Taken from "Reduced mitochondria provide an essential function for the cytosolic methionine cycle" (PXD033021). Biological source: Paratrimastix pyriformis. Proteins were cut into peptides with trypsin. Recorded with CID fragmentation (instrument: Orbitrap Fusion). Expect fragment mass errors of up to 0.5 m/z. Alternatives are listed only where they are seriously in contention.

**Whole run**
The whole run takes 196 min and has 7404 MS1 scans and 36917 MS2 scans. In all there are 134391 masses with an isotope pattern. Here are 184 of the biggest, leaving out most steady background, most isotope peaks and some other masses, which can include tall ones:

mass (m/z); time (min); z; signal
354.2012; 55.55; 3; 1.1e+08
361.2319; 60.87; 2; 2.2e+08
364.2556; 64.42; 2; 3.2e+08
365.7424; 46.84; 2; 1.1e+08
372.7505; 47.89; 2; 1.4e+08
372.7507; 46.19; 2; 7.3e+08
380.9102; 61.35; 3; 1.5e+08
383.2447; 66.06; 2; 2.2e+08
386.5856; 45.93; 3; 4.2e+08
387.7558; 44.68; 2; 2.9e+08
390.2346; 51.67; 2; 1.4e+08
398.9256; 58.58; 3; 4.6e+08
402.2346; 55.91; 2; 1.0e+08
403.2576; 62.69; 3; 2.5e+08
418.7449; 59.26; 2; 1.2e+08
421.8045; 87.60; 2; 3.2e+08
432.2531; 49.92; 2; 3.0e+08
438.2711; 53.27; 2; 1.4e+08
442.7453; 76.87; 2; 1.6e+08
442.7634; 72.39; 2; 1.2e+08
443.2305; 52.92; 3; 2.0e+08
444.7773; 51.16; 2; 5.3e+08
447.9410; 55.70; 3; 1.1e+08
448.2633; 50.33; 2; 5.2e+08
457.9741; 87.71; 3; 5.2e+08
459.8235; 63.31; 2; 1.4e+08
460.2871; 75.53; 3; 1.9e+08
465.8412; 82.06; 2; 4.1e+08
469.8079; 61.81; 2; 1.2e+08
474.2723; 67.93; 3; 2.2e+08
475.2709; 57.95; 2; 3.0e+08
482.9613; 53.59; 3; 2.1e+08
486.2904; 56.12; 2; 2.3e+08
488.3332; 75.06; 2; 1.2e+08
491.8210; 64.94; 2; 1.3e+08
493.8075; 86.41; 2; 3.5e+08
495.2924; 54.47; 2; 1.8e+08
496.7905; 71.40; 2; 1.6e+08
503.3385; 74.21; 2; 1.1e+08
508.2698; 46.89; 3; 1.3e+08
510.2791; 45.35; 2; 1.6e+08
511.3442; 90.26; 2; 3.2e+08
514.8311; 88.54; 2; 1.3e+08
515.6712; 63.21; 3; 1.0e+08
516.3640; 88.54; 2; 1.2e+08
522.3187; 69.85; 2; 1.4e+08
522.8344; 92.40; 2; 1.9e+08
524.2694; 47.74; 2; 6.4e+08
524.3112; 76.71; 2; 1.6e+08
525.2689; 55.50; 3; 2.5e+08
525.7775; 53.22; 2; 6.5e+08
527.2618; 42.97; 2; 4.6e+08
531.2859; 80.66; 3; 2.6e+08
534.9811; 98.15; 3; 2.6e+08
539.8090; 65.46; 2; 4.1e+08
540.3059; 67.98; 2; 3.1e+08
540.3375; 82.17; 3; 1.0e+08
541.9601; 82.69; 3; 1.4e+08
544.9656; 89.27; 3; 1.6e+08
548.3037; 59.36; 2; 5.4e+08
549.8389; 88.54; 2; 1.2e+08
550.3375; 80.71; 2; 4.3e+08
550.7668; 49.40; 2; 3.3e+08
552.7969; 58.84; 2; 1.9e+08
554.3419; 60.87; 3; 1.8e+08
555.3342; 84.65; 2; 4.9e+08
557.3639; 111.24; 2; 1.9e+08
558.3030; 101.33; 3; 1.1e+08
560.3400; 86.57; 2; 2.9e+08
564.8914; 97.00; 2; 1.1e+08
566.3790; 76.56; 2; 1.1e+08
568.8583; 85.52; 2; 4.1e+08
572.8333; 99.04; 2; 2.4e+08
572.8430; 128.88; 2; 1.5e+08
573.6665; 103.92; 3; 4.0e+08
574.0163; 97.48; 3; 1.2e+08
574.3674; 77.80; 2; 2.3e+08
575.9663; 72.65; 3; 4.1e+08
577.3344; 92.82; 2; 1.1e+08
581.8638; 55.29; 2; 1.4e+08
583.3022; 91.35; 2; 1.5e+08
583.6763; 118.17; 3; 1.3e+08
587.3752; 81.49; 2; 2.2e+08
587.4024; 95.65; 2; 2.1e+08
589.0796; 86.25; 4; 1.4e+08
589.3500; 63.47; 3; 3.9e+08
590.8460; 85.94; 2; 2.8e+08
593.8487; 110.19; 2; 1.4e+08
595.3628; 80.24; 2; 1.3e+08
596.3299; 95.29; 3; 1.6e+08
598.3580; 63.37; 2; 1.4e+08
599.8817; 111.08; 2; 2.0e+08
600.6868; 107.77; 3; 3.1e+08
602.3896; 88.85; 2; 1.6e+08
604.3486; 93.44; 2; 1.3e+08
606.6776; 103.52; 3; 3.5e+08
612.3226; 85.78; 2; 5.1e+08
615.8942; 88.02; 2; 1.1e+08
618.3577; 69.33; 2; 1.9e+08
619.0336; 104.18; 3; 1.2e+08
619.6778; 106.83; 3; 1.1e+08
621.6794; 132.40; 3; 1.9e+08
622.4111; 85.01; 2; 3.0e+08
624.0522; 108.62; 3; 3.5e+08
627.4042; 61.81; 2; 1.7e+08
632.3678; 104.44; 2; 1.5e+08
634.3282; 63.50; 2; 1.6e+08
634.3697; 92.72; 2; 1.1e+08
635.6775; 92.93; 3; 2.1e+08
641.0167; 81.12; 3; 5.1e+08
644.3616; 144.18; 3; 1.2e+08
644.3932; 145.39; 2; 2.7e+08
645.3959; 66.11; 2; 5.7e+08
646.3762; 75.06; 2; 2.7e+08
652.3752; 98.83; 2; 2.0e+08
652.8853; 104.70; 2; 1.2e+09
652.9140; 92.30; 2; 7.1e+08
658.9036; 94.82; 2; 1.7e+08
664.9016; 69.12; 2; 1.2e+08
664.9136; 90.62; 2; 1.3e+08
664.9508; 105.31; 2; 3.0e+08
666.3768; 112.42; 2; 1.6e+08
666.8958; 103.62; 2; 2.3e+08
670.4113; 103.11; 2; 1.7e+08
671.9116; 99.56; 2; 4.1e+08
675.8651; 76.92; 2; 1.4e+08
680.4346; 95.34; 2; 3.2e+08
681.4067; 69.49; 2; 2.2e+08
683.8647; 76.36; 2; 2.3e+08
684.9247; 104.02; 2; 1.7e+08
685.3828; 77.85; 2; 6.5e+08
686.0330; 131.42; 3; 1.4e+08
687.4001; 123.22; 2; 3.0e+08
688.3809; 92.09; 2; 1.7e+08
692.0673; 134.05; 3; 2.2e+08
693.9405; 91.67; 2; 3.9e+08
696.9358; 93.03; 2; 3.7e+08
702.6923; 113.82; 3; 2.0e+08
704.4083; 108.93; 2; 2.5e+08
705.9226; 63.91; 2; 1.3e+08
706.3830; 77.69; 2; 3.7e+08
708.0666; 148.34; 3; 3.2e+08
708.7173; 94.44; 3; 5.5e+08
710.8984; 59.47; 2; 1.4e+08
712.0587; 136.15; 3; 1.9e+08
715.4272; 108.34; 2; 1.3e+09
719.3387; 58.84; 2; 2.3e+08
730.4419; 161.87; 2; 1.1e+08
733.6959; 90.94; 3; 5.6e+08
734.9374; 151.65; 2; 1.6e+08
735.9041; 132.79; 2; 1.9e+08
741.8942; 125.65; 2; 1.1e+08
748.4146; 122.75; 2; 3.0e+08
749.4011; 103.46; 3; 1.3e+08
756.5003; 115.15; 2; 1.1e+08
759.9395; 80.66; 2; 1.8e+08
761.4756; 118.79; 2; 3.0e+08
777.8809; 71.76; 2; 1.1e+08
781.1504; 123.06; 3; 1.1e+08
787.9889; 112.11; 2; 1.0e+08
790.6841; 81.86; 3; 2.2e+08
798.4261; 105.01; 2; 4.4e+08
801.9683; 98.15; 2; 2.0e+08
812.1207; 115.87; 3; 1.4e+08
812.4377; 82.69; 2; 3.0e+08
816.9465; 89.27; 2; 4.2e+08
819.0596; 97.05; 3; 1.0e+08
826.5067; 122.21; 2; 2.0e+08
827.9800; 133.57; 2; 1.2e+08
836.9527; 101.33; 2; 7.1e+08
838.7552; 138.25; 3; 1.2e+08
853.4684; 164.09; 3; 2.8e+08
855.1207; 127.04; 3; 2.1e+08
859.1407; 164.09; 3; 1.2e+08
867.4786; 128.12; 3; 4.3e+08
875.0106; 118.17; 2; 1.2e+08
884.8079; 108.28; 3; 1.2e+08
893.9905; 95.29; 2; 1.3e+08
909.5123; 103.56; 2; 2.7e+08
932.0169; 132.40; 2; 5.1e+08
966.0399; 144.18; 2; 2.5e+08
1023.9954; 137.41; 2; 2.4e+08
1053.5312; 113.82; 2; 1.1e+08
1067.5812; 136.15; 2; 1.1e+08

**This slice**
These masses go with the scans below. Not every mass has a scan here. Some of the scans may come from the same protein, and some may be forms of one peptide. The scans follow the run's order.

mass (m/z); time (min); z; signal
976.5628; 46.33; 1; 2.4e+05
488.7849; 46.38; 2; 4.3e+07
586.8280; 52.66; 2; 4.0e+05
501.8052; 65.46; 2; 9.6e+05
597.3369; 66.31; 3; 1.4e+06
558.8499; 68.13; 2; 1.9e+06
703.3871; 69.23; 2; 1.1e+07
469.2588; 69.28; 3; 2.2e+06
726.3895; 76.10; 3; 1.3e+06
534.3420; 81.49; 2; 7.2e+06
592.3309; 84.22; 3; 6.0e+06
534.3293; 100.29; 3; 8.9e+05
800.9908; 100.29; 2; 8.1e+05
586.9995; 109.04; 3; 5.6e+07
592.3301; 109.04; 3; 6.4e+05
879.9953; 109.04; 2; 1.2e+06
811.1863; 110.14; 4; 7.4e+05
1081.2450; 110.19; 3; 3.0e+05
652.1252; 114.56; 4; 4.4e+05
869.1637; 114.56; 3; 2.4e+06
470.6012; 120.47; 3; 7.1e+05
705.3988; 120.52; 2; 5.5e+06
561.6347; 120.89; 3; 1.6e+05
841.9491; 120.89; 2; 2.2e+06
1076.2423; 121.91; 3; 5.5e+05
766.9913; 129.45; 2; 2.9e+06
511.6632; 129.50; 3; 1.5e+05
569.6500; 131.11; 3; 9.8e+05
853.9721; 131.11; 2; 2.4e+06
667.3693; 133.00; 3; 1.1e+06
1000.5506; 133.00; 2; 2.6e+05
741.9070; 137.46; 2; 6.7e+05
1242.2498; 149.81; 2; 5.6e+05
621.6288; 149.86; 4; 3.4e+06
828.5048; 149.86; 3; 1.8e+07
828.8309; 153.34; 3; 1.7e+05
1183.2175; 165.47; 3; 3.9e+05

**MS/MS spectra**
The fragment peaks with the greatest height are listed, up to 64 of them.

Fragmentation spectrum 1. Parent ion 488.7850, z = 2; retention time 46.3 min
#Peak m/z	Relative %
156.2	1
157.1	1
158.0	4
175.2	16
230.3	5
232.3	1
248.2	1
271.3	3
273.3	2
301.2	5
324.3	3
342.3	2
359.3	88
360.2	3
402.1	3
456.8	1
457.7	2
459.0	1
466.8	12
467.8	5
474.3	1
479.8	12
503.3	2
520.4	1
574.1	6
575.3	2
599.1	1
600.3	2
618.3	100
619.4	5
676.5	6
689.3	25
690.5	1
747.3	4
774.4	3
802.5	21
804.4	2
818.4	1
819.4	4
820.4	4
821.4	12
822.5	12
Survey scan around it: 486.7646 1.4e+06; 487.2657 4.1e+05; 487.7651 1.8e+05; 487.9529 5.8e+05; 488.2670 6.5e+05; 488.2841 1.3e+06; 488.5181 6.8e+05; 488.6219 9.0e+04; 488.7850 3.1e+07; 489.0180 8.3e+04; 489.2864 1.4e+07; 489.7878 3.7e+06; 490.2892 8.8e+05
Sequence: [TMT6plex]-ATTDALR (99%)
Fragment matches: 175.2 [y1], 359.3 [y3], 676.5 [y6], 301.2 [b1], 618.3 [b4], 689.3 [b5], 802.5 [b6], 158.0 [y1-NH3], 271.3 [y2-NH3], 342.3 [y3-NH3], 600.3 [b4-H2O], 273.3 [a1], 774.4 [a6], 479.8 [precursor-H2O 2+], 360.2 [y3 M+1], 619.4 [b4 M+1], 690.5 [b5 M+1]

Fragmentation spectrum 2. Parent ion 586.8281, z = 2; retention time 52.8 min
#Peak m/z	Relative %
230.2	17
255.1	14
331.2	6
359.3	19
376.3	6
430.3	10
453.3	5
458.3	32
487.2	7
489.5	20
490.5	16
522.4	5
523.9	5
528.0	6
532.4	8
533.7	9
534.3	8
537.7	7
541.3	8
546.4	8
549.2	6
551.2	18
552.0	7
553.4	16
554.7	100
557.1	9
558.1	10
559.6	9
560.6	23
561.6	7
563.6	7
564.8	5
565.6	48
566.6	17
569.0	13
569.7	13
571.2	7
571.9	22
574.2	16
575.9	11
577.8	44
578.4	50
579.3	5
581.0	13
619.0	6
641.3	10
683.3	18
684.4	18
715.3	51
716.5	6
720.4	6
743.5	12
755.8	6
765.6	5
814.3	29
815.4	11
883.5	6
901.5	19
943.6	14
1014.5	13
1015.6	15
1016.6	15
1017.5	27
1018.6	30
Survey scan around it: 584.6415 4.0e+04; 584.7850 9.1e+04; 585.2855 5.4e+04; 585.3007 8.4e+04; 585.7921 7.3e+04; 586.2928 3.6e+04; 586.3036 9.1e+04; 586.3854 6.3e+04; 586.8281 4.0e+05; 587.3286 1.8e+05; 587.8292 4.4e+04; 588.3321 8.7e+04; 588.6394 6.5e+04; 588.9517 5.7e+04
Sequence: [TMT6plex]-EAGVEVSPR (98%)
Fragment matches: 458.3 [y4], 743.5 [y7], 430.3 [b2], 487.2 [b3], 715.3 [b5], 901.5 [b7], 255.1 [y2-NH3], 883.5 [b7-H2O], 331.2 [a1], 359.3 [b1 or y3], 814.3 [y8 or b6], 577.8 [precursor-H2O 2+], 716.5 [b5 M+1]

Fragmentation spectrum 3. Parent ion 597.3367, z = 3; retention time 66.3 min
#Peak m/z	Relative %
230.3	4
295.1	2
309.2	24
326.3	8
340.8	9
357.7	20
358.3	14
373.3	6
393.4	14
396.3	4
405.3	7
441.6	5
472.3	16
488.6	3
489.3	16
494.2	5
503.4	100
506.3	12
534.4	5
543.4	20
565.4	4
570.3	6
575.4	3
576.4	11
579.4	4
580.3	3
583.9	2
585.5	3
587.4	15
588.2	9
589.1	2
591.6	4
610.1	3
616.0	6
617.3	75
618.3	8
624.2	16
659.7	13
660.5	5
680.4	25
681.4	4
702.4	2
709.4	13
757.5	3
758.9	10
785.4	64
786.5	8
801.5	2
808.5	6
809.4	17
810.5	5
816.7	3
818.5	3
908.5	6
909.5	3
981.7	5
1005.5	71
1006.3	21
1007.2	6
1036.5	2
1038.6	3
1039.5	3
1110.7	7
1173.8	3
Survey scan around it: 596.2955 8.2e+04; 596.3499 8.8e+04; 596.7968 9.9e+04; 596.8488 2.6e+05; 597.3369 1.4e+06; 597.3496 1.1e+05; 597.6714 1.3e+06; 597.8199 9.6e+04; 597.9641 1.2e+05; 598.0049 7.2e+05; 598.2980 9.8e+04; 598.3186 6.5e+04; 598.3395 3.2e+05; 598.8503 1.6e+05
Sequence: [TMT6plex]-QMQPAPVEHAVVVR (99%)
Fragment matches: 373.3 [y3], 472.3 [y4], 543.4 [y5], 680.4 [y6], 340.8 [y6 2+], 809.4 [y7], 405.3 [y7 2+], 908.5 [y8], 1005.5 [y9], 503.4 [y9 2+], 587.4 [y11 2+], 358.3 [b1], 489.3 [b2], 617.3 [b3], 309.2 [b3 2+], 357.7 [b4 2+], 785.4 [b5], 393.4 [b5 2+], 981.7 [b7], 1110.7 [b8], 624.2 [b9 2+], 659.7 [b10 2+], 709.4 [b11 2+], 758.9 [b12 2+], 808.5 [b13 2+], 618.3 [b3 M+1], 681.4 [y6 M+1], 786.5 [b5 M+1], 810.5 [y7 M+1], 909.5 [y8 M+1], 1006.3 [y9 M+1]

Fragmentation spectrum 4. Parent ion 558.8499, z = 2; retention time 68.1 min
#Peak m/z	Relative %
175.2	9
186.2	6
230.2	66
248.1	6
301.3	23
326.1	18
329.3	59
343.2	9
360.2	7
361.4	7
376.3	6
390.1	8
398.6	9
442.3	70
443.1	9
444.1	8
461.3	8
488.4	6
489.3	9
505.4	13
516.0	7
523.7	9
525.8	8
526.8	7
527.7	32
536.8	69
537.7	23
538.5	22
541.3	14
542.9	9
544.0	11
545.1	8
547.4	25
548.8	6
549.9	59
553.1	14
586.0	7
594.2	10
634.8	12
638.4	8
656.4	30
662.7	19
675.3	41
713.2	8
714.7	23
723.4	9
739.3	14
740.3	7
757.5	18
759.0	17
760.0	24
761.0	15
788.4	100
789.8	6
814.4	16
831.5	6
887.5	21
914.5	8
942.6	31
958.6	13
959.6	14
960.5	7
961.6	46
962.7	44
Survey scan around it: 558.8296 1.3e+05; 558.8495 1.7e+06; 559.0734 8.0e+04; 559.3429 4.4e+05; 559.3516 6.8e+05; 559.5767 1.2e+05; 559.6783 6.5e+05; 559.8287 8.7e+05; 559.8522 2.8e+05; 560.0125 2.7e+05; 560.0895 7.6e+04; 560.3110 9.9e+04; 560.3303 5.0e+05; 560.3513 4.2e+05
Sequence: [TMT6plex]-VLITTGQR (85%) / anything else (15%)
Fragment matches: 175.2 [y1], 360.2 [y3], 461.3 [y4], 675.3 [y6], 788.4 [y7], 329.3 [b1], 442.3 [b2], 656.4 [b4], 757.5 [b5], 814.4 [b6], 942.6 [b7], 343.2 [y3-NH3], 638.4 [b4-H2O], 301.3 [a1], 914.5 [a7], 549.9 [precursor-H2O 2+]

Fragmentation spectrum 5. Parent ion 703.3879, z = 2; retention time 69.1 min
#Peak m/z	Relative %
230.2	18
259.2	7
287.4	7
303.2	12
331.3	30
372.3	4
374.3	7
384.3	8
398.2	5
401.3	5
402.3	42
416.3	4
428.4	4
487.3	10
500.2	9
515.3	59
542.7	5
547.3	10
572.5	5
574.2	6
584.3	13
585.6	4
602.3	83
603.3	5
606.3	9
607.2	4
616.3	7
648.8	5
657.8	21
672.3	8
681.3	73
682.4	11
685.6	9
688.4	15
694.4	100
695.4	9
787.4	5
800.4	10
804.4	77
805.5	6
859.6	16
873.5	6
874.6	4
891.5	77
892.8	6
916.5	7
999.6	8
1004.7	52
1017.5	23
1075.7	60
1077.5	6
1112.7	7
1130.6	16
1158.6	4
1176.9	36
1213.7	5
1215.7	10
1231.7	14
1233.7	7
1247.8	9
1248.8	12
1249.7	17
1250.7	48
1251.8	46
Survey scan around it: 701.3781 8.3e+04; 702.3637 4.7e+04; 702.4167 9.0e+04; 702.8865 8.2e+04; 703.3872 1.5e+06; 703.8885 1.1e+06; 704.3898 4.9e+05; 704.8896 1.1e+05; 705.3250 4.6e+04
Sequence: [TMT6plex]-TALSPC[Carbamidomethyl]GTITR (99%)
Fragment matches: 547.3 [y5], 804.4 [y7], 891.5 [y8], 1004.7 [y9], 1075.7 [y10], 331.3 [b1], 402.3 [b2], 515.3 [b3], 602.3 [b4], 859.6 [b6], 916.5 [b7], 1017.5 [b8], 1130.6 [b9], 1231.7 [b10], 259.2 [y2-NH3], 372.3 [y3-NH3], 787.4 [y7-NH3], 873.5 [y8-H2O], 384.3 [b2-H2O], 584.3 [b4-H2O], 999.6 [b8-H2O], 1112.7 [b9-H2O], 1213.7 [b10-H2O], 303.2 [a1], 374.3 [a2], 487.3 [a3], 694.4 [precursor-H2O 2+], 603.3 [b4 M+1], 805.5 [y7 M+1], 874.6 [y8-H2O M+1]

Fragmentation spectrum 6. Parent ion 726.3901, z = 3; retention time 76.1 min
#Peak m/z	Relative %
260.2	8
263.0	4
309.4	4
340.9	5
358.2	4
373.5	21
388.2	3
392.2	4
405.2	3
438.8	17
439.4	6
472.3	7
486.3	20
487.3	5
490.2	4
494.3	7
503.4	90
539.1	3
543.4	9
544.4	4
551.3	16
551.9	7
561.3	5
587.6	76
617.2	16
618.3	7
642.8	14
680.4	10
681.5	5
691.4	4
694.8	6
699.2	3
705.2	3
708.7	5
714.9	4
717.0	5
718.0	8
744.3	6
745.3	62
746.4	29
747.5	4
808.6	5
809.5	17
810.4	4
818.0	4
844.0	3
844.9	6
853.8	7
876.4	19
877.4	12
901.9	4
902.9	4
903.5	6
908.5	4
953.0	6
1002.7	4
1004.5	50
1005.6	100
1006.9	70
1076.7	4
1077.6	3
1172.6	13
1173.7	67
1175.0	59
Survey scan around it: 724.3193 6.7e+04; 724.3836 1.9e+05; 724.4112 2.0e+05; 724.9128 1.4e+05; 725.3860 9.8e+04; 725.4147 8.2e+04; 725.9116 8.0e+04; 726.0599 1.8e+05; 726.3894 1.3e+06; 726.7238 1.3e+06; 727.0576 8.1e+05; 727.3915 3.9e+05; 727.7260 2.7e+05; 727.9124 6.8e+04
Relative to scan 3, the neutral mass is about 387.16 Da heavier. Recurring here: scan 3's y5, y6, y7, y7 2+, y8, y9, y9 2+ and y11 2+. Shifted by that mass, divided by the ion's charge: that scan's b2 to 876.4 (b5 here), b3 to 1004.5 (b6 here), b4 2+ to 551.3 (b7 2+ here), b5 to 1172.6 (b8 here), b9 2+ to 818.0 (b12 2+ here).
Sequence: [TMT6plex]-QQMQMQPAPVEHAVVVR (99%)
Fragment matches: 472.3 [y4], 543.4 [y5], 680.4 [y6], 809.5 [y7], 405.2 [y7 2+], 908.5 [y8], 1005.6 [y9], 503.4 [y9 2+], 1076.7 [y10], 1173.7 [y11], 587.6 [y11 2+], 717.0 [y13 2+], 358.2 [b1], 486.3 [b2], 617.2 [b3], 745.3 [b4], 876.4 [b5], 438.8 [b5 2+], 1004.5 [b6], 551.3 [b7 2+], 1172.6 [b8], 818.0 [b12 2+], 902.9 [b14 2+], 373.5 [b4 2+ or y3], 642.8 [y12-NH3 2+ or y12-H2O 2+], 487.3 [b2 M+1], 544.4 [y5 M+1], 618.3 [b3 M+1], 681.5 [y6 M+1], 746.4 [b4 M+1], 810.4 [y7 M+1], 877.4 [b5 M+1], 1077.6 [y10 M+1]

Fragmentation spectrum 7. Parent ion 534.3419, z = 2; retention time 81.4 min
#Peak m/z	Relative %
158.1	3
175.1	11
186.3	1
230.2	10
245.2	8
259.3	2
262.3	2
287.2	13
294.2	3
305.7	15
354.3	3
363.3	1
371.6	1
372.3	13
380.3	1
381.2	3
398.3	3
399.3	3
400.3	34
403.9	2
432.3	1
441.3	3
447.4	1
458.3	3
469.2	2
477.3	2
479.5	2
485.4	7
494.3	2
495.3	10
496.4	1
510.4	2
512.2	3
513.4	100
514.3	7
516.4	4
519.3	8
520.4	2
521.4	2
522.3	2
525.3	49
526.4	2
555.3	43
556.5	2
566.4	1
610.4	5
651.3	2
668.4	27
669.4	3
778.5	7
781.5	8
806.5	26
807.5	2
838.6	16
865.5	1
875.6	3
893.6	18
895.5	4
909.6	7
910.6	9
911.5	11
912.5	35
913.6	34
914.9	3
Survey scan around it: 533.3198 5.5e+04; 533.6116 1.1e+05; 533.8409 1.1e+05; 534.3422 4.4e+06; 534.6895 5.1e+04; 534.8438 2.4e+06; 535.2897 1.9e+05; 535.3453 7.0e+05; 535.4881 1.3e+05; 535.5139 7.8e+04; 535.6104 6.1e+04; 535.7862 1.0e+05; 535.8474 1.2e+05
Sequence: [TMT6plex]-GILPPVSR (99%)
Fragment matches: 175.1 [y1], 458.3 [y4], 555.3 [y5], 668.4 [y6], 781.5 [y7], 287.2 [b1], 400.3 [b2], 513.4 [b3], 610.4 [b4], 806.5 [b6], 893.6 [b7], 158.1 [y1-NH3], 245.2 [y2-NH3], 441.3 [y4-NH3], 495.3 [b3-H2O], 875.6 [b7-H2O], 372.3 [a2], 485.4 [a3], 525.3 [precursor-H2O 2+], 496.4 [b3-H2O M+1], 514.3 [b3 M+1], 556.5 [y5 M+1], 669.4 [y6 M+1], 807.5 [b6 M+1]

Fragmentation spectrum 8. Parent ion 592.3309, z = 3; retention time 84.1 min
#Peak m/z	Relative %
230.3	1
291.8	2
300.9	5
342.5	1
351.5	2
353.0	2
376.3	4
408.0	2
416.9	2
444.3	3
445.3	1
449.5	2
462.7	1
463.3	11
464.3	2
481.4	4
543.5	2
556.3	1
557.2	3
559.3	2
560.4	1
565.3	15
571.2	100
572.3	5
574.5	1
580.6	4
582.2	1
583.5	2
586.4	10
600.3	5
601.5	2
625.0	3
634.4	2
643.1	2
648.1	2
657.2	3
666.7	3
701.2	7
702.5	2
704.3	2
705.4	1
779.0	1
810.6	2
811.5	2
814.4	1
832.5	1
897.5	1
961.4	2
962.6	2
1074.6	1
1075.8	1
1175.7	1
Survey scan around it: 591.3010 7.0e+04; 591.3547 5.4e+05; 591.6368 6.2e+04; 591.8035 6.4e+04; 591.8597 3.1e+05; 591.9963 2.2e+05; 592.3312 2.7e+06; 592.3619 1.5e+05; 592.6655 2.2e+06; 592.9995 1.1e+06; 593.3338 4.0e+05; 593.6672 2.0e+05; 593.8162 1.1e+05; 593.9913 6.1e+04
Sequence: [TMT6plex]-VDLM[Oxidation]QELTHSK[TMT6plex] (99%)
Fragment matches: 376.3 [y1], 463.3 [y2], 600.3 [y3], 300.9 [y3 2+], 666.7 [y9 2+], 444.3 [b2], 557.2 [b3], 704.3 [b4], 832.5 [b5], 961.4 [b6], 481.4 [b6 2+], 586.4 [precursor-H2O 3+], 445.3 [b2 M+1], 464.3 [y2 M+1], 601.5 [y3 M+1], 705.4 [b4 M+1]

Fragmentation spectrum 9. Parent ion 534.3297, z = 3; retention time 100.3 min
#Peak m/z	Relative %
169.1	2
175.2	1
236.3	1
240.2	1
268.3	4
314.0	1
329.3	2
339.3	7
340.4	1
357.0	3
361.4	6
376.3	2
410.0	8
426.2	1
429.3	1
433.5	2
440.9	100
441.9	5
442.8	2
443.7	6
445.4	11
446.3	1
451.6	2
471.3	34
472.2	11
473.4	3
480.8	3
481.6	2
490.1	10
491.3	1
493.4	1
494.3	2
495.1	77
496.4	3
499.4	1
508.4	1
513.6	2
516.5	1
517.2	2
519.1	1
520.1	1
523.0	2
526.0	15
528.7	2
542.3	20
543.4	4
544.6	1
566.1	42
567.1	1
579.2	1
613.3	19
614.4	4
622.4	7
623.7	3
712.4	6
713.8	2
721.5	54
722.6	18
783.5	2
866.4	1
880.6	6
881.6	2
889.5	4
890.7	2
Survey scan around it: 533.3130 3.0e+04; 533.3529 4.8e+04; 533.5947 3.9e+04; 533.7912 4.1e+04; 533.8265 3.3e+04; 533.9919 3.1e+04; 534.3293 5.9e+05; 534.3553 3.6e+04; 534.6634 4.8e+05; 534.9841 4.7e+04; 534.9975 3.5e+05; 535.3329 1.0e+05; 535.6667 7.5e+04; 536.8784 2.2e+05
Sequence: [TMT6plex]-PVPVVPAVAAPAQR (99%)
Fragment matches: 471.3 [y4], 542.3 [y5], 613.3 [y6], 712.4 [y7], 783.5 [y8], 880.6 [y9], 440.9 [y9 2+], 490.1 [y10 2+], 622.4 [b4], 721.5 [b5], 889.5 [b7], 445.4 [b7 2+], 495.1 [b8 2+], 566.1 [b10 2+], 472.2 [y4 M+1], 543.4 [y5 M+1], 722.6 [b5 M+1], 881.6 [y9 M+1], 890.7 [b7 M+1]

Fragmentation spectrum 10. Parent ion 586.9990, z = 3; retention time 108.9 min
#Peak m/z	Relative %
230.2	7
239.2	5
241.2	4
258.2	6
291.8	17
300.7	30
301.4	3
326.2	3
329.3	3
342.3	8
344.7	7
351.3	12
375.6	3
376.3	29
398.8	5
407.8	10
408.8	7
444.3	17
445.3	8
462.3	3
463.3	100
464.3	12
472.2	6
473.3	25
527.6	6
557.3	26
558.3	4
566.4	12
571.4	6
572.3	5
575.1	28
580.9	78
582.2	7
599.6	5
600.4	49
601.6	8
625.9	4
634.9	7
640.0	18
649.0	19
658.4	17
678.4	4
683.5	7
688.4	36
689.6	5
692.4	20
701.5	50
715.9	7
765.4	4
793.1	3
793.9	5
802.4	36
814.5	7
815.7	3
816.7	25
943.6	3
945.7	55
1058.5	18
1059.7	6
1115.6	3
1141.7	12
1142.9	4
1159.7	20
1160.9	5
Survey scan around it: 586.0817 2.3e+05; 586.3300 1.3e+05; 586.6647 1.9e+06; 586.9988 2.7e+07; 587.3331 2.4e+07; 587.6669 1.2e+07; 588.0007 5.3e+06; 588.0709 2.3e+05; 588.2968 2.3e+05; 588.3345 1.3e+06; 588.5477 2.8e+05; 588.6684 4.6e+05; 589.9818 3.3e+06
Compared with scan 8, the neutral mass is about 16.00 Da lighter. Recurring here: that scan's b2, b3, y1, y2, y3 and y3 2+. Shifted by that mass, divided by the ion's charge: scan 8's b4 to 688.4, b5 to 816.7, b6 to 945.7, b6 2+ to 473.3, y9 2+ to 658.4.
Sequence: [TMT6plex]-VDLMQELTHSK[TMT6plex] (99%)
Fragment matches: 376.3 [y1], 463.3 [y2], 600.4 [y3], 300.7 [y3 2+], 701.5 [y4], 351.3 [y4 2+], 814.5 [y5], 407.8 [y5 2+], 943.6 [y6], 658.4 [y9 2+], 715.9 [y10 2+], 329.3 [b1], 444.3 [b2], 557.3 [b3], 688.4 [b4], 816.7 [b5], 945.7 [b6], 473.3 [b6 2+], 1058.5 [b7], 1159.7 [b8], 649.0 [b9 2+], 692.4 [b10 2+], 1141.7 [b8-H2O], 640.0 [b9-H2O 2+], 464.3 [y2 M+1], 558.3 [b3 M+1], 601.6 [y3 M+1], 1059.7 [b7 M+1], 1142.9 [b8-H2O M+1], 1160.9 [b8 M+1]

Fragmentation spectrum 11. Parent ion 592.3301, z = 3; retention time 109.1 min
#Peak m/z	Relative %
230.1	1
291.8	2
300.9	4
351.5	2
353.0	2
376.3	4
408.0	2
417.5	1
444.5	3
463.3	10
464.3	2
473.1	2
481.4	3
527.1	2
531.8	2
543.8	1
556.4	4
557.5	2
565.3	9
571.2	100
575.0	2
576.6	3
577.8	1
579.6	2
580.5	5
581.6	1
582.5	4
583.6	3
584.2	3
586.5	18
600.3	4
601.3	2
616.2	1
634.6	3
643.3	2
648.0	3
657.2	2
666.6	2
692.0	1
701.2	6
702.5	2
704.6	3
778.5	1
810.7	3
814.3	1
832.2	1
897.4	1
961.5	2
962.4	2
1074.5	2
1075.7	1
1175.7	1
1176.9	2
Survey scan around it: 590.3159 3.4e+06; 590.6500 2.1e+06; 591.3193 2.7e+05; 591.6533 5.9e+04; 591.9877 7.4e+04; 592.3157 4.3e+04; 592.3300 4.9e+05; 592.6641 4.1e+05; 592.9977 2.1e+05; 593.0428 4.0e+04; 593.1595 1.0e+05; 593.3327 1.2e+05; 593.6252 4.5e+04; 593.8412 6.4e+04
The same precursor as scan 8, but 25 min later. Recurring here: that scan's b4, b6, b6 2+, y1, y2, y3, y3 2+ and y9 2+.
Sequence: [TMT6plex]-VDLM[Oxidation]QELTHSK[TMT6plex] (99%)
Fragment matches: 376.3 [y1], 463.3 [y2], 600.3 [y3], 300.9 [y3 2+], 351.5 [y4 2+], 666.6 [y9 2+], 704.6 [b4], 961.5 [b6], 481.4 [b6 2+], 1175.7 [b8], 582.5 [y3-H2O], 648.0 [b9-H2O 2+], 586.5 [precursor-H2O 3+], 464.3 [y2 M+1], 601.3 [y3 M+1]

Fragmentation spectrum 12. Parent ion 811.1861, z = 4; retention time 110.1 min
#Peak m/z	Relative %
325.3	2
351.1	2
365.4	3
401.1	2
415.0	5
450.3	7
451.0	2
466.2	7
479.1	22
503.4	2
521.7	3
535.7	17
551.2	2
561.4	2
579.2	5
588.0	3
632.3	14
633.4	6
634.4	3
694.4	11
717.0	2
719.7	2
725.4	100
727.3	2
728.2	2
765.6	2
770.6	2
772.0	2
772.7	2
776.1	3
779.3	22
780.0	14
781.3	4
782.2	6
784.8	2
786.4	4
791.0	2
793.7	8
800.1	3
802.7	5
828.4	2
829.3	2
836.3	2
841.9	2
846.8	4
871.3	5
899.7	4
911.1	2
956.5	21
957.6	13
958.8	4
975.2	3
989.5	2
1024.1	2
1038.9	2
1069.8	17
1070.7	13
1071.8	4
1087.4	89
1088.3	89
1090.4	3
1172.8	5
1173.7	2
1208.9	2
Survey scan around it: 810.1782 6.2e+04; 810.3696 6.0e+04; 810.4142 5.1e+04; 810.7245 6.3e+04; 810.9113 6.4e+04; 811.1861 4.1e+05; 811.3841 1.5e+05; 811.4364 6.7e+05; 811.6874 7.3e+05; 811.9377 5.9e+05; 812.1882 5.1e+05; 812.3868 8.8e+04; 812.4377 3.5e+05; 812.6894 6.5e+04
Sequence: [TMT6plex]-M[Oxidation]AIAPVAGIPQQQMQMQPAPVEHAVVVR (90%)
Fragment matches: 846.8 [y15 2+], 1087.4 [y19 2+], 725.4 [y19 3+], 632.3 [b4], 828.4 [b6], 899.7 [b7], 956.5 [b8], 479.1 [b8 2+], 1069.8 [b9], 535.7 [b9 2+], 633.4 [b4 M+1], 829.3 [b6 M+1], 957.6 [b8 M+1], 1070.7 [b9 M+1]

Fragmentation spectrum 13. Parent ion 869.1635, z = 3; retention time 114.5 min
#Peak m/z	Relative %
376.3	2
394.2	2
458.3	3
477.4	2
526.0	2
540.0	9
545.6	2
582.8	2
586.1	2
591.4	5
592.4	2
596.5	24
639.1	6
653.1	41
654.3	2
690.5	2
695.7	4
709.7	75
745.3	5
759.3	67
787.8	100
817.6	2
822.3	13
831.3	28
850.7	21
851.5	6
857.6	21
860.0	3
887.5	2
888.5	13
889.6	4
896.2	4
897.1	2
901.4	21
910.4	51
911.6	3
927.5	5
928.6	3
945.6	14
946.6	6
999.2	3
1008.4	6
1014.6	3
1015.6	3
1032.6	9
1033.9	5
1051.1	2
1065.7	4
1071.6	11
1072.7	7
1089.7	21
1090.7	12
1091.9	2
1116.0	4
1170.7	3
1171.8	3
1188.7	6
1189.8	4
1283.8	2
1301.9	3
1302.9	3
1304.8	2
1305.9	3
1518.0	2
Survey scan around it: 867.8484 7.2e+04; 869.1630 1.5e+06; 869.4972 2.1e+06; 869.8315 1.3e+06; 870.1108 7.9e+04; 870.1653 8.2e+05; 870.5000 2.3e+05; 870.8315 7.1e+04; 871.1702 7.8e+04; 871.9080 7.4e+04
Sequence: [TMT6plex]-NIYTHGYLILVGSGTPVNTK[TMT6plex] (99%)
Fragment matches: 376.3 [y1], 477.4 [y2], 591.4 [y3], 690.5 [y4], 888.5 [y6], 945.6 [y7], 1032.6 [y8], 1089.7 [y9], 1188.7 [y10], 1301.9 [y11], 458.3 [b6 2+], 540.0 [b7 2+], 596.5 [b8 2+], 1304.8 [b9], 653.1 [b9 2+], 709.7 [b10 2+], 759.3 [b11 2+], 787.8 [b12 2+], 831.3 [b13 2+], 910.4 [b15 2+], 927.5 [y7-H2O], 1014.6 [y8-H2O], 1071.6 [y9-H2O], 1170.7 [y10-H2O], 822.3 [b13-H2O 2+], 850.7 [b14-H2O 2+], 999.2 [b17-H2O 2+], 887.5 [a6], 901.4 [b15-H2O 2+ or b15-NH3 2+], 889.6 [y6 M+1], 946.6 [y7 M+1], 1090.7 [y9 M+1], 1189.8 [y10 M+1], 1302.9 [y11 M+1]

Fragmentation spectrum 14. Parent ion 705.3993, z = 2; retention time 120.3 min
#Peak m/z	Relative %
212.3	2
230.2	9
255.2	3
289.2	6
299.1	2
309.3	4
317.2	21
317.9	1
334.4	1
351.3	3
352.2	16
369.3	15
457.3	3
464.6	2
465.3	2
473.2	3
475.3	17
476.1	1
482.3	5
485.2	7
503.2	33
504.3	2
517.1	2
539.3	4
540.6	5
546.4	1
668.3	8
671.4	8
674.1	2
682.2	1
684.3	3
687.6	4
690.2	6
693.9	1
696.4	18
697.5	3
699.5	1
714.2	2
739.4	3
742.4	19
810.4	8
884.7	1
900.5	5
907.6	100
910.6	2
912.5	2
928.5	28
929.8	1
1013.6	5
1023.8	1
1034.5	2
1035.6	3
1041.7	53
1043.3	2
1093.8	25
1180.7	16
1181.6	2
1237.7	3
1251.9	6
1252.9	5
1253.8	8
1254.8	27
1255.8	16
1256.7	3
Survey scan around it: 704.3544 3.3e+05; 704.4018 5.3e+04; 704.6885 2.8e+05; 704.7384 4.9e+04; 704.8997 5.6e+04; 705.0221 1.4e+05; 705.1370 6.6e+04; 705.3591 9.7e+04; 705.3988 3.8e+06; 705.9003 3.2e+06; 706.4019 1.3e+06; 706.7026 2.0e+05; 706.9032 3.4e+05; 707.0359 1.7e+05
Sequence: [TMT6plex]-SWPAAWLPPR (99%)
Fragment matches: 369.3 [y3], 482.3 [y4], 668.3 [y5], 739.4 [y6], 810.4 [y7], 907.6 [y8], 1093.8 [y9], 317.2 [b1], 503.2 [b2], 671.4 [b4], 742.4 [b5], 928.5 [b6], 1041.7 [b7], 255.2 [y2-NH3], 351.3 [y3-H2O], 352.2 [y3-NH3], 485.2 [b2-H2O], 910.6 [b6-H2O], 289.2 [a1], 475.3 [a2], 900.5 [a6], 1013.6 [a7], 696.4 [precursor-H2O 2+], 504.3 [b2 M+1]

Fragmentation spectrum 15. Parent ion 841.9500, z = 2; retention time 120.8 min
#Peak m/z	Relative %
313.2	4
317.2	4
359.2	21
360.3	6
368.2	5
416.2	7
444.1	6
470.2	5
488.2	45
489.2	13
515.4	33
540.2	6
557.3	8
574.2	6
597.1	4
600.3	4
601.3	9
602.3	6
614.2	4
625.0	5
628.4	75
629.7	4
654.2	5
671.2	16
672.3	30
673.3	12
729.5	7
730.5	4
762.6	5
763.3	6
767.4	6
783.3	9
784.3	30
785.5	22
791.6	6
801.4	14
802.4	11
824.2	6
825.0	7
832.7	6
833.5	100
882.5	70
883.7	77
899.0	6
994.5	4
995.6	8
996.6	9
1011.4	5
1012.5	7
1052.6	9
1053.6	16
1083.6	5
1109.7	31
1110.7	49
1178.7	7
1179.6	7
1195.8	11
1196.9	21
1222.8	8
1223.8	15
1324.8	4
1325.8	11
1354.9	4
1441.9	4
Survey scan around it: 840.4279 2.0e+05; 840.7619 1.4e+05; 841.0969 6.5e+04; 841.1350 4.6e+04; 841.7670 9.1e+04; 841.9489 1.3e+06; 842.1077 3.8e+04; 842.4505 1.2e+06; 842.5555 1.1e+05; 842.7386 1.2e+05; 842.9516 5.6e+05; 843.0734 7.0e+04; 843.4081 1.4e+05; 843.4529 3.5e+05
Sequence: QNSMLGGLPIAIEPSR (99%)
Fragment matches: 359.2 [y3], 488.2 [y4], 601.3 [y5], 672.3 [y6], 882.5 [y8], 995.6 [y9], 1052.6 [y10], 1109.7 [y11], 1222.8 [y12], 574.2 [b5], 801.4 [b8], 1011.4 [b10], 1195.8 [b12], 470.2 [y4-H2O], 767.4 [y7-H2O], 313.2 [b3-NH3], 444.1 [b4-NH3], 557.3 [b5-NH3], 614.2 [b6-NH3], 671.2 [b7-NH3], 783.3 [b8-H2O], 784.3 [b8-NH3], 994.5 [b10-NH3], 1178.7 [b12-NH3], 360.3 [y3 M+1], 489.2 [y4 M+1], 673.3 [y6 M+1]

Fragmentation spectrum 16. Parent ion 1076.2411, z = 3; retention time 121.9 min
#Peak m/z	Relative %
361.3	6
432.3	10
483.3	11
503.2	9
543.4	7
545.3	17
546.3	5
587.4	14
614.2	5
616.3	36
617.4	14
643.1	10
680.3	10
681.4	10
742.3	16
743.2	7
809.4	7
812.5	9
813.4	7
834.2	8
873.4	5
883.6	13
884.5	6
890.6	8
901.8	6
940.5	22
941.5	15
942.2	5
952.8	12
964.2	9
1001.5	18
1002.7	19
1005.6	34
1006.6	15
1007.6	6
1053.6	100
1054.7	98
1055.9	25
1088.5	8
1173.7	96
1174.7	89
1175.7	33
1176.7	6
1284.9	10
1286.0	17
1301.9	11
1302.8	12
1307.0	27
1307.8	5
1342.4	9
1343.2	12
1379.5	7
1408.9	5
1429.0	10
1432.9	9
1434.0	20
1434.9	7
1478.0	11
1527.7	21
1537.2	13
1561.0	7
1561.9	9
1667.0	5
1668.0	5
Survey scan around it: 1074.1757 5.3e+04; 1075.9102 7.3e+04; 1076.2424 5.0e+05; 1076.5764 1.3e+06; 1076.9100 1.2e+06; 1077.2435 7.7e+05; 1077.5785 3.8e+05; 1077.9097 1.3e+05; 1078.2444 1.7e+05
Sequence: [TMT6plex]-MAIAPVAGIPQQ[Deamidated]QMQMQPAPVEHAVVVR (25%) / [TMT6plex]-MAIAPVAGIPQQQ[Deamidated]MQMQPAPVEHAVVVR (25%) / [TMT6plex]-MAIAPVAGIPQ[Deamidated]QQMQMQPAPVEHAVVVR (20%) / [TMT6plex]-MAIAPVAGIPQQQMQMQ[Deamidated]PAPVEHAVVVR (10%) / anything else (20%)
The fragments leave the site open.
Fragment matches (best match): 543.4 [y5], 680.3 [y6], 809.4 [y7], 1005.6 [y9], 503.2 [y9 2+], 1173.7 [y11], 587.4 [y11 2+], 1301.9 [y12], 1432.9 [y13], 1561.0 [y14], 1434.0 [y27 2+], 361.3 [b1], 432.3 [b2], 545.3 [b3], 616.3 [b4], 812.5 [b6], 883.6 [b7], 940.5 [b8], 1053.6 [b9], 1667.0 [b14], 834.2 [b14 2+], 1343.2 [b23 2+], 890.6 [y8-H2O], 546.3 [b3 M+1], 617.4 [b4 M+1], 884.5 [b7 M+1], 941.5 [b8 M+1], 1006.6 [y9 M+1], 1174.7 [y11 M+1], 1561.9 [y14 M+1], 1668.0 [b14 M+1]

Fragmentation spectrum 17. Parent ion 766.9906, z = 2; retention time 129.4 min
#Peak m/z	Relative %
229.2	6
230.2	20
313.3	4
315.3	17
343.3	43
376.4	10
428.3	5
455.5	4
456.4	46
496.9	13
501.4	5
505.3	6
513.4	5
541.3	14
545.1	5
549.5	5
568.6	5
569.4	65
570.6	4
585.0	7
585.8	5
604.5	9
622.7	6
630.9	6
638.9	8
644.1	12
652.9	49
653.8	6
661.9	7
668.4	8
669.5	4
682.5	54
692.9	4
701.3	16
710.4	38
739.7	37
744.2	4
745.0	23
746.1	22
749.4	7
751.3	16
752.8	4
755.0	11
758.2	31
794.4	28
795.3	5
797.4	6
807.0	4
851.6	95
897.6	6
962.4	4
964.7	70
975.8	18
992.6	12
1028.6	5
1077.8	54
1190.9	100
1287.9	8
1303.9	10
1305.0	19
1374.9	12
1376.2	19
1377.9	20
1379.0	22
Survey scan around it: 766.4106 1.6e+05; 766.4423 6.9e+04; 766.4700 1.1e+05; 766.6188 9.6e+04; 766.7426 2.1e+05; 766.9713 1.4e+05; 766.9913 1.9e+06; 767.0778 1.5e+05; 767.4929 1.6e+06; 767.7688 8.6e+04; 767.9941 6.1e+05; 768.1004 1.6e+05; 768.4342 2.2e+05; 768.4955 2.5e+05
Sequence: [TMT6plex]-ILLLGPRPTNPL (99%)
Fragment matches: 229.2 [y2], 541.3 [y5], 794.4 [y7], 851.6 [y8], 964.7 [y9], 1077.8 [y10], 456.4 [b2], 569.4 [b3], 682.5 [b4], 739.7 [b5], 992.6 [b7], 496.9 [b7 2+], 1305.0 [b10], 975.8 [b7-NH3], 1287.9 [b10-NH3], 315.3 [a1], 428.3 [a2], 343.3 [y3 or b1], 1190.9 [y11 or b9], 758.2 [precursor-H2O 2+], 795.3 [y7 M+1]

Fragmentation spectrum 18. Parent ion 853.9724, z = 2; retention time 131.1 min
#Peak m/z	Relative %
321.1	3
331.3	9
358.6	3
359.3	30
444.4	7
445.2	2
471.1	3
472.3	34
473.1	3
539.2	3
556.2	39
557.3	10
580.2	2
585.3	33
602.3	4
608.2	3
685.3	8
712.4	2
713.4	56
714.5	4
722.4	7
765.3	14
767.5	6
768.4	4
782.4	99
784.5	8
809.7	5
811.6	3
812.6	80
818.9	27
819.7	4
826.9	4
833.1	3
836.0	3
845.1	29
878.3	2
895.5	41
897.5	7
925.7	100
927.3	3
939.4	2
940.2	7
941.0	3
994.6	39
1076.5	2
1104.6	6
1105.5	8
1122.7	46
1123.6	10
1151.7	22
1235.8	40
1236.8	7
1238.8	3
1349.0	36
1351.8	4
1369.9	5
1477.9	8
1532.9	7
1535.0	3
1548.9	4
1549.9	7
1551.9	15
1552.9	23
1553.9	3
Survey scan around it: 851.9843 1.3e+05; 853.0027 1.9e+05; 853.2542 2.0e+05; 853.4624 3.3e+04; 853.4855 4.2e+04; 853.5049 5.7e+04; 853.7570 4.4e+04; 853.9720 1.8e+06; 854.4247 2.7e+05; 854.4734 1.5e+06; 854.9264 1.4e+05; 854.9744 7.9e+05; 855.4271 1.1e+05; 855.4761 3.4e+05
Sequence: [TMT6plex]-ELLQVIPESMYR (99%)
Fragment matches: 556.2 [y4], 685.3 [y5], 782.4 [y6], 895.5 [y7], 994.6 [y8], 1122.7 [y9], 1235.8 [y10], 1349.0 [y11], 359.3 [b1], 472.3 [b2], 585.3 [b3], 713.4 [b4], 812.6 [b5], 925.7 [b6], 1151.7 [b8], 1238.8 [b9], 1369.9 [b10], 1532.9 [b11], 321.1 [y2-NH3], 765.3 [y6-NH3], 1104.6 [y9-H2O], 1105.5 [y9-NH3], 1351.8 [b10-H2O], 331.3 [a1], 444.4 [a2], 784.5 [a5], 845.1 [precursor-H2O 2+], 473.1 [b2 M+1], 557.3 [y4 M+1], 714.5 [b4 M+1], 1123.6 [y9 M+1], 1236.8 [y10 M+1]

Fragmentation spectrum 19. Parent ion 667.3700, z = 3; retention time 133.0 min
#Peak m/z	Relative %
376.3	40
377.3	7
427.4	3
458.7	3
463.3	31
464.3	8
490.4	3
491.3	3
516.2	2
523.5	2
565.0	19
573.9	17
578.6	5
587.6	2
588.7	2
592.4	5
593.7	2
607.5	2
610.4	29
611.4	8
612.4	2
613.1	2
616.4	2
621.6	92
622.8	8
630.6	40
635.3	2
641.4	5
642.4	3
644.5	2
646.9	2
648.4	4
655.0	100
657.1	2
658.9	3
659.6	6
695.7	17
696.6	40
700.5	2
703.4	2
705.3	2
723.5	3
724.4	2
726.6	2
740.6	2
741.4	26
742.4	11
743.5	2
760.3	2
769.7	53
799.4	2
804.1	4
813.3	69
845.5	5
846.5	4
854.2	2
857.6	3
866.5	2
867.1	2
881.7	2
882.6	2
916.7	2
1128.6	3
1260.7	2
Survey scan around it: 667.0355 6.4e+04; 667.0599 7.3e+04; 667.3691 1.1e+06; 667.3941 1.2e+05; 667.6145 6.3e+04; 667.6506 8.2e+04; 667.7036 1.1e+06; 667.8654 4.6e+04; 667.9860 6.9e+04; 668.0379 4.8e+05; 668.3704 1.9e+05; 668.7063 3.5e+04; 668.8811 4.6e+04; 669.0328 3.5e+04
Sequence: [TMT6plex]-FNTPGVAETIMFSK[TMT6plex] (99%)
Fragment matches: 376.3 [y1], 463.3 [y2], 610.4 [y3], 741.4 [y4], 578.6 [y8 2+], 377.3 [b1], 845.5 [b6], 458.7 [b7 2+], 523.5 [b8 2+], 573.9 [b9 2+], 630.6 [b10 2+], 769.7 [b12 2+], 813.3 [b13 2+], 723.5 [y4-H2O], 1128.6 [b9-H2O], 565.0 [b9-H2O 2+], 621.6 [b10-H2O 2+], 695.7 [b11 2+ or y11-H2O 2+], 464.3 [y2 M+1], 611.4 [y3 M+1], 724.4 [y4-H2O M+1], 742.4 [y4 M+1], 846.5 [b6 M+1]

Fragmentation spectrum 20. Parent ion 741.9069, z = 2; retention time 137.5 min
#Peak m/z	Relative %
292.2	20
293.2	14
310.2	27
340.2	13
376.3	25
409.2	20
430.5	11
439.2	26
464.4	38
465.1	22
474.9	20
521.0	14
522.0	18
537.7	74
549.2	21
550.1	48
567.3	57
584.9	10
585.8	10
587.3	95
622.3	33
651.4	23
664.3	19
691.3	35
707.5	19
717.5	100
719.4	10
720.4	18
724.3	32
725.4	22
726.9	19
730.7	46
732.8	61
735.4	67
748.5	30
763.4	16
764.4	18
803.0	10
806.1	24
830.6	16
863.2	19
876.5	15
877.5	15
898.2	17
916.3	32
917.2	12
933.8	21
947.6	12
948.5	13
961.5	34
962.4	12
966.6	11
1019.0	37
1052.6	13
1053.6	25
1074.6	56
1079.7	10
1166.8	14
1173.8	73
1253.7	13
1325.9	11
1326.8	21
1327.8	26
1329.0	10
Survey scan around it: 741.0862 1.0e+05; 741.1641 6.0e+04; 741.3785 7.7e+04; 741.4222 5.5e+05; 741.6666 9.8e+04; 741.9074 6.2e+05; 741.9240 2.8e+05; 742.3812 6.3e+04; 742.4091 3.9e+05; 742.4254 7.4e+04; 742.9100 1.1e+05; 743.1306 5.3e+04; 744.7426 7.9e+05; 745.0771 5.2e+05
Sequence: [TMT6plex]-QYTIPEIVQY (99%)
Fragment matches: 310.2 [y2], 409.2 [y3], 651.4 [y5], 748.5 [y6], 622.3 [b3], 735.4 [b4], 961.5 [b6], 1074.6 [b7], 1173.8 [b8], 292.2 [y2-H2O], 717.5 [b4-H2O], 707.5 [a4], 732.8 [precursor-H2O 2+]

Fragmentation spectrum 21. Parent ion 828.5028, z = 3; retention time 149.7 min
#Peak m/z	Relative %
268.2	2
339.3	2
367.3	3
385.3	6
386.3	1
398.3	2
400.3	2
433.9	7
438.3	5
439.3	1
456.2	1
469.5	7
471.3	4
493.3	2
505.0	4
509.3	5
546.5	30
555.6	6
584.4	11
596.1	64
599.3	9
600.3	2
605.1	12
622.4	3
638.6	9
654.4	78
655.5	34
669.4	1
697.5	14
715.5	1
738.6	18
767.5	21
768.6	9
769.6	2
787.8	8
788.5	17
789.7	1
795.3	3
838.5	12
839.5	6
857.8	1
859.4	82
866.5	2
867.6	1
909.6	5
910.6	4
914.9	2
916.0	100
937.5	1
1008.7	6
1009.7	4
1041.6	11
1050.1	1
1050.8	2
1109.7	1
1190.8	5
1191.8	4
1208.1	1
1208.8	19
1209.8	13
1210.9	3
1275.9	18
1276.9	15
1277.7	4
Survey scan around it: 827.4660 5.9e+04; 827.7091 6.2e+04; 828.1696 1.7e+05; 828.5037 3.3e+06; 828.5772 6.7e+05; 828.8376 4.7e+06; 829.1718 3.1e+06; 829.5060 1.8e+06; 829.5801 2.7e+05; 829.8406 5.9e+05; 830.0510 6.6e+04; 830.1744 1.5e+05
Sequence: [TMT6plex]-AQAVPVAAATVPAVVAALPTAPLR (99%)
Fragment matches: 385.3 [y3], 654.4 [y6], 767.5 [y7], 838.5 [y8], 909.6 [y9], 1275.9 [y13], 638.6 [y13 2+], 599.3 [b4], 795.3 [b6], 1208.8 [b11], 605.1 [b11 2+], 859.4 [b17 2+], 916.0 [b18 2+], 367.3 [y3-H2O], 438.3 [y4-H2O], 1190.8 [b11-H2O], 738.6 [y15 2+ or b14 2+], 386.3 [y3 M+1], 439.3 [y4-H2O M+1], 600.3 [b4 M+1], 655.5 [y6 M+1], 768.6 [y7 M+1], 839.5 [y8 M+1], 1191.8 [b11-H2O M+1], 1209.8 [b11 M+1], 1276.9 [y13 M+1]

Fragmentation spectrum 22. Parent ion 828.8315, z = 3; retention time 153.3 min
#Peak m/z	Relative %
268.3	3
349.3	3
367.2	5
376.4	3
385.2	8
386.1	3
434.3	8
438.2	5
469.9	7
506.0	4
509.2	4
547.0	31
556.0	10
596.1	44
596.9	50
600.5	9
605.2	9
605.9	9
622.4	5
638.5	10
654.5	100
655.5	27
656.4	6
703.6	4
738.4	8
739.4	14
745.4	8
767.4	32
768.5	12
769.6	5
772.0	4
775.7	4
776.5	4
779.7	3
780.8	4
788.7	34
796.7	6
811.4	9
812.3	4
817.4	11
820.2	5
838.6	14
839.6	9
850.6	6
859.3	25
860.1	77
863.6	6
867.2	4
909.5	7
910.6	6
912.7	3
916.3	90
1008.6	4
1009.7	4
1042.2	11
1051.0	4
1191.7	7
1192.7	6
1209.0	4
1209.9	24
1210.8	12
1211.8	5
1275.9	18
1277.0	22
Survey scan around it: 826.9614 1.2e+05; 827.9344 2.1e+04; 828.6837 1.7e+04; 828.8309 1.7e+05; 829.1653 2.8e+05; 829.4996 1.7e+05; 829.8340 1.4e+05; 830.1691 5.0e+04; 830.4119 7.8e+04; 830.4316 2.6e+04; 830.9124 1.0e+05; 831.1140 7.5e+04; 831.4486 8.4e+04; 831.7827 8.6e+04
Compared with scan 21, this peptide measures about 0.99 Da heavier. The peaks in common include scan 21's b17 2+, b18 2+, y3, y6, y7, y8, y13 and y13 2+.
Sequence: [TMT6plex]-AQ[Deamidated]AVPVAAATVPAVVAALPTAPLR (85%) / anything else (15%)
Fragment matches: 385.2 [y3], 654.5 [y6], 767.4 [y7], 838.6 [y8], 1275.9 [y13], 638.5 [y13 2+], 600.5 [b4], 796.7 [b6], 556.0 [b10 2+], 1209.9 [b11], 739.4 [b14 2+], 788.7 [b15 2+], 859.3 [b17 2+], 916.3 [b18 2+], 1191.7 [b11-H2O], 655.5 [y6 M+1], 768.5 [y7 M+1], 839.6 [y8 M+1], 1210.8 [b11 M+1]

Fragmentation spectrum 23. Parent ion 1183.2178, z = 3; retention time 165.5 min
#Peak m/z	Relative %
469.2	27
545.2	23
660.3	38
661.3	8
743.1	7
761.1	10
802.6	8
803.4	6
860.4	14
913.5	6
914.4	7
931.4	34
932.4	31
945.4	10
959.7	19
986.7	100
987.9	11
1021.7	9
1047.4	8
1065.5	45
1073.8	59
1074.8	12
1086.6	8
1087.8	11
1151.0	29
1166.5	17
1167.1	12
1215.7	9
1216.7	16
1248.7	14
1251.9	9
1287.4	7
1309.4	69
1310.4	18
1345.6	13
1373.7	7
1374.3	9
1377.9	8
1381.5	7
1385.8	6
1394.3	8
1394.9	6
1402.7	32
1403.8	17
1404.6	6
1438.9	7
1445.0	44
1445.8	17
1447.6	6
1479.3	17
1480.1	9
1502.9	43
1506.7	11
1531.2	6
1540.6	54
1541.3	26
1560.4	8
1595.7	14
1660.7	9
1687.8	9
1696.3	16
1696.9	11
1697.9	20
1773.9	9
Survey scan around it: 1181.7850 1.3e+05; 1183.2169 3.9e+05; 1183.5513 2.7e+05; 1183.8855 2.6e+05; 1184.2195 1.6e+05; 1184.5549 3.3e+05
Sequence: [TMT6plex]-EADDTVVQEADQEIIREEAMDEFADFFR (99%)
Fragment matches: 469.2 [y3], 802.6 [y6], 931.4 [y7], 1248.7 [y10], 1506.7 [y12], 945.4 [y15 2+], 1073.8 [y17 2+], 1166.5 [y19 2+], 1394.3 [y23 2+], 1445.0 [y24 2+], 1595.7 [y27 2+], 545.2 [b3], 660.3 [b4], 860.4 [b6], 959.7 [b7], 1087.8 [b8], 1216.7 [b9], 1402.7 [b11], 1021.7 [b16 2+], 1151.0 [b18 2+], 1251.9 [b20 2+], 1309.4 [b21 2+], 1373.7 [b22 2+], 1447.6 [b23 2+], 1540.6 [b25 2+], 1687.8 [b27 2+], 913.5 [y7-H2O], 914.4 [y7-NH3], 1531.2 [b25-H2O 2+], 661.3 [b4 M+1], 1403.8 [b11 M+1]

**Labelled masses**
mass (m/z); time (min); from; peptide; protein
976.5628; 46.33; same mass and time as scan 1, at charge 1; [TMT6plex]-ATTDALR; Ribosome production factor 1 (A0ABQ8UI52)
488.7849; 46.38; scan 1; [TMT6plex]-ATTDALR; Ribosome production factor 1 (A0ABQ8UI52)
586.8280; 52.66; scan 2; [TMT6plex]-EAGVEVSPR; Ribosome production factor 1 (A0ABQ8UI52)
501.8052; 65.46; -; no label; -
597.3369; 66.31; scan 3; [TMT6plex]-QMQPAPVEHAVVVR; Ribosome production factor 1 (A0ABQ8UI52)
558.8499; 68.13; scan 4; [TMT6plex]-VLITTGQR; Ribosome production factor 1 (A0ABQ8UI52)
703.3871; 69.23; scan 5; [TMT6plex]-TALSPC[Carbamidomethyl]GTITR; Ribosome production factor 1 (A0ABQ8UI52)
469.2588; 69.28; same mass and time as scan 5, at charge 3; [TMT6plex]-TALSPC[Carbamidomethyl]GTITR; Ribosome production factor 1 (A0ABQ8UI52)
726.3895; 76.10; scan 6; [TMT6plex]-QQMQMQPAPVEHAVVVR; Ribosome production factor 1 (A0ABQ8UI52)
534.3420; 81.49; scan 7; [TMT6plex]-GILPPVSR; Ribosome production factor 1 (A0ABQ8UI52)
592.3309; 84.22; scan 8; [TMT6plex]-VDLM[Oxidation]QELTHSK[TMT6plex]; Ribosome production factor 1 (A0ABQ8UI52)
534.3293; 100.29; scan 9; [TMT6plex]-PVPVVPAVAAPAQR; Ribosome production factor 1 (A0ABQ8UI52)
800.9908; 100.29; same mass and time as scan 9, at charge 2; [TMT6plex]-PVPVVPAVAAPAQR; Ribosome production factor 1 (A0ABQ8UI52)
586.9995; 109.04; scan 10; [TMT6plex]-VDLMQELTHSK[TMT6plex]; Ribosome production factor 1 (A0ABQ8UI52)
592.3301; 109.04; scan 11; [TMT6plex]-VDLM[Oxidation]QELTHSK[TMT6plex]; Ribosome production factor 1 (A0ABQ8UI52)
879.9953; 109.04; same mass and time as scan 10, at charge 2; [TMT6plex]-VDLMQELTHSK[TMT6plex]; Ribosome production factor 1 (A0ABQ8UI52)
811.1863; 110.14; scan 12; [TMT6plex]-M[Oxidation]AIAPVAGIPQQQMQMQPAPVEHAVVVR; Ribosome production factor 1 (A0ABQ8UI52)
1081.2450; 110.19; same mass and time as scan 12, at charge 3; [TMT6plex]-M[Oxidation]AIAPVAGIPQQQMQMQPAPVEHAVVVR; Ribosome production factor 1 (A0ABQ8UI52)
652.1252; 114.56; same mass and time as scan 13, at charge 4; [TMT6plex]-NIYTHGYLILVGSGTPVNTK[TMT6plex]; Ribosome production factor 1 (A0ABQ8UI52)
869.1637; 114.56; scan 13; [TMT6plex]-NIYTHGYLILVGSGTPVNTK[TMT6plex]; Ribosome production factor 1 (A0ABQ8UI52)
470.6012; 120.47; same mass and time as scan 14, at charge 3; [TMT6plex]-SWPAAWLPPR; Ribosome production factor 1 (A0ABQ8UI52)
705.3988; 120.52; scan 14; [TMT6plex]-SWPAAWLPPR; Ribosome production factor 1 (A0ABQ8UI52)
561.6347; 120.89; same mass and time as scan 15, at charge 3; QNSMLGGLPIAIEPSR; Ribosome production factor 1 (A0ABQ8UI52)
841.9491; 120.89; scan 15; QNSMLGGLPIAIEPSR; Ribosome production factor 1 (A0ABQ8UI52)
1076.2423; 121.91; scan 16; [TMT6plex]-MAIAPVAGIPQQ[Deamidated]QMQMQPAPVEHAVVVR (site uncertain); Ribosome production factor 1 (A0ABQ8UI52)
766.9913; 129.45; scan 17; [TMT6plex]-ILLLGPRPTNPL; Ribosome production factor 1 (A0ABQ8UI52)
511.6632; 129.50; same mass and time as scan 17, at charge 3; [TMT6plex]-ILLLGPRPTNPL; Ribosome production factor 1 (A0ABQ8UI52)
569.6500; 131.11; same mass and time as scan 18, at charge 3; [TMT6plex]-ELLQVIPESMYR; Ribosome production factor 1 (A0ABQ8UI52)
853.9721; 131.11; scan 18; [TMT6plex]-ELLQVIPESMYR; Ribosome production factor 1 (A0ABQ8UI52)
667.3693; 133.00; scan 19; [TMT6plex]-FNTPGVAETIMFSK[TMT6plex]; Ribosome production factor 1 (A0ABQ8UI52)
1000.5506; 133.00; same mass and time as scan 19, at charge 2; [TMT6plex]-FNTPGVAETIMFSK[TMT6plex]; Ribosome production factor 1 (A0ABQ8UI52)
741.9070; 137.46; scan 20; [TMT6plex]-QYTIPEIVQY; Ribosome production factor 1 (A0ABQ8UI52)
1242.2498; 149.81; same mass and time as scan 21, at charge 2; [TMT6plex]-AQAVPVAAATVPAVVAALPTAPLR; Ribosome production factor 1 (A0ABQ8UI52)
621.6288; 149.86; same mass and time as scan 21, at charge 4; [TMT6plex]-AQAVPVAAATVPAVVAALPTAPLR; Ribosome production factor 1 (A0ABQ8UI52)
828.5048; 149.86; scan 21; [TMT6plex]-AQAVPVAAATVPAVVAALPTAPLR; Ribosome production factor 1 (A0ABQ8UI52)
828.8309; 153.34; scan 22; [TMT6plex]-AQ[Deamidated]AVPVAAATVPAVVAALPTAPLR; Ribosome production factor 1 (A0ABQ8UI52)
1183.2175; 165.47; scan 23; [TMT6plex]-EADDTVVQEADQEIIREEAMDEFADFFR; Ribosome production factor 1 (A0ABQ8UI52)

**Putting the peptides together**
- Scans 1, 2, 3, 4, 5, 6, 7, 8, 9, 10, 11, 12, 13, 14, 15, 16, 17, 18, 19, 20, 21, 22 and 23: 19 peptides of Ribosome production factor 1 (PAPYR_6219, A0ABQ8UI52). These scans cover residues 32-40, 50-77, 83-90, 101-112, 116-125, 333-362, 397-408, 444-453, 497-550, 617-630, 637-660, 664-674 and 765-784 of its 1488 residues.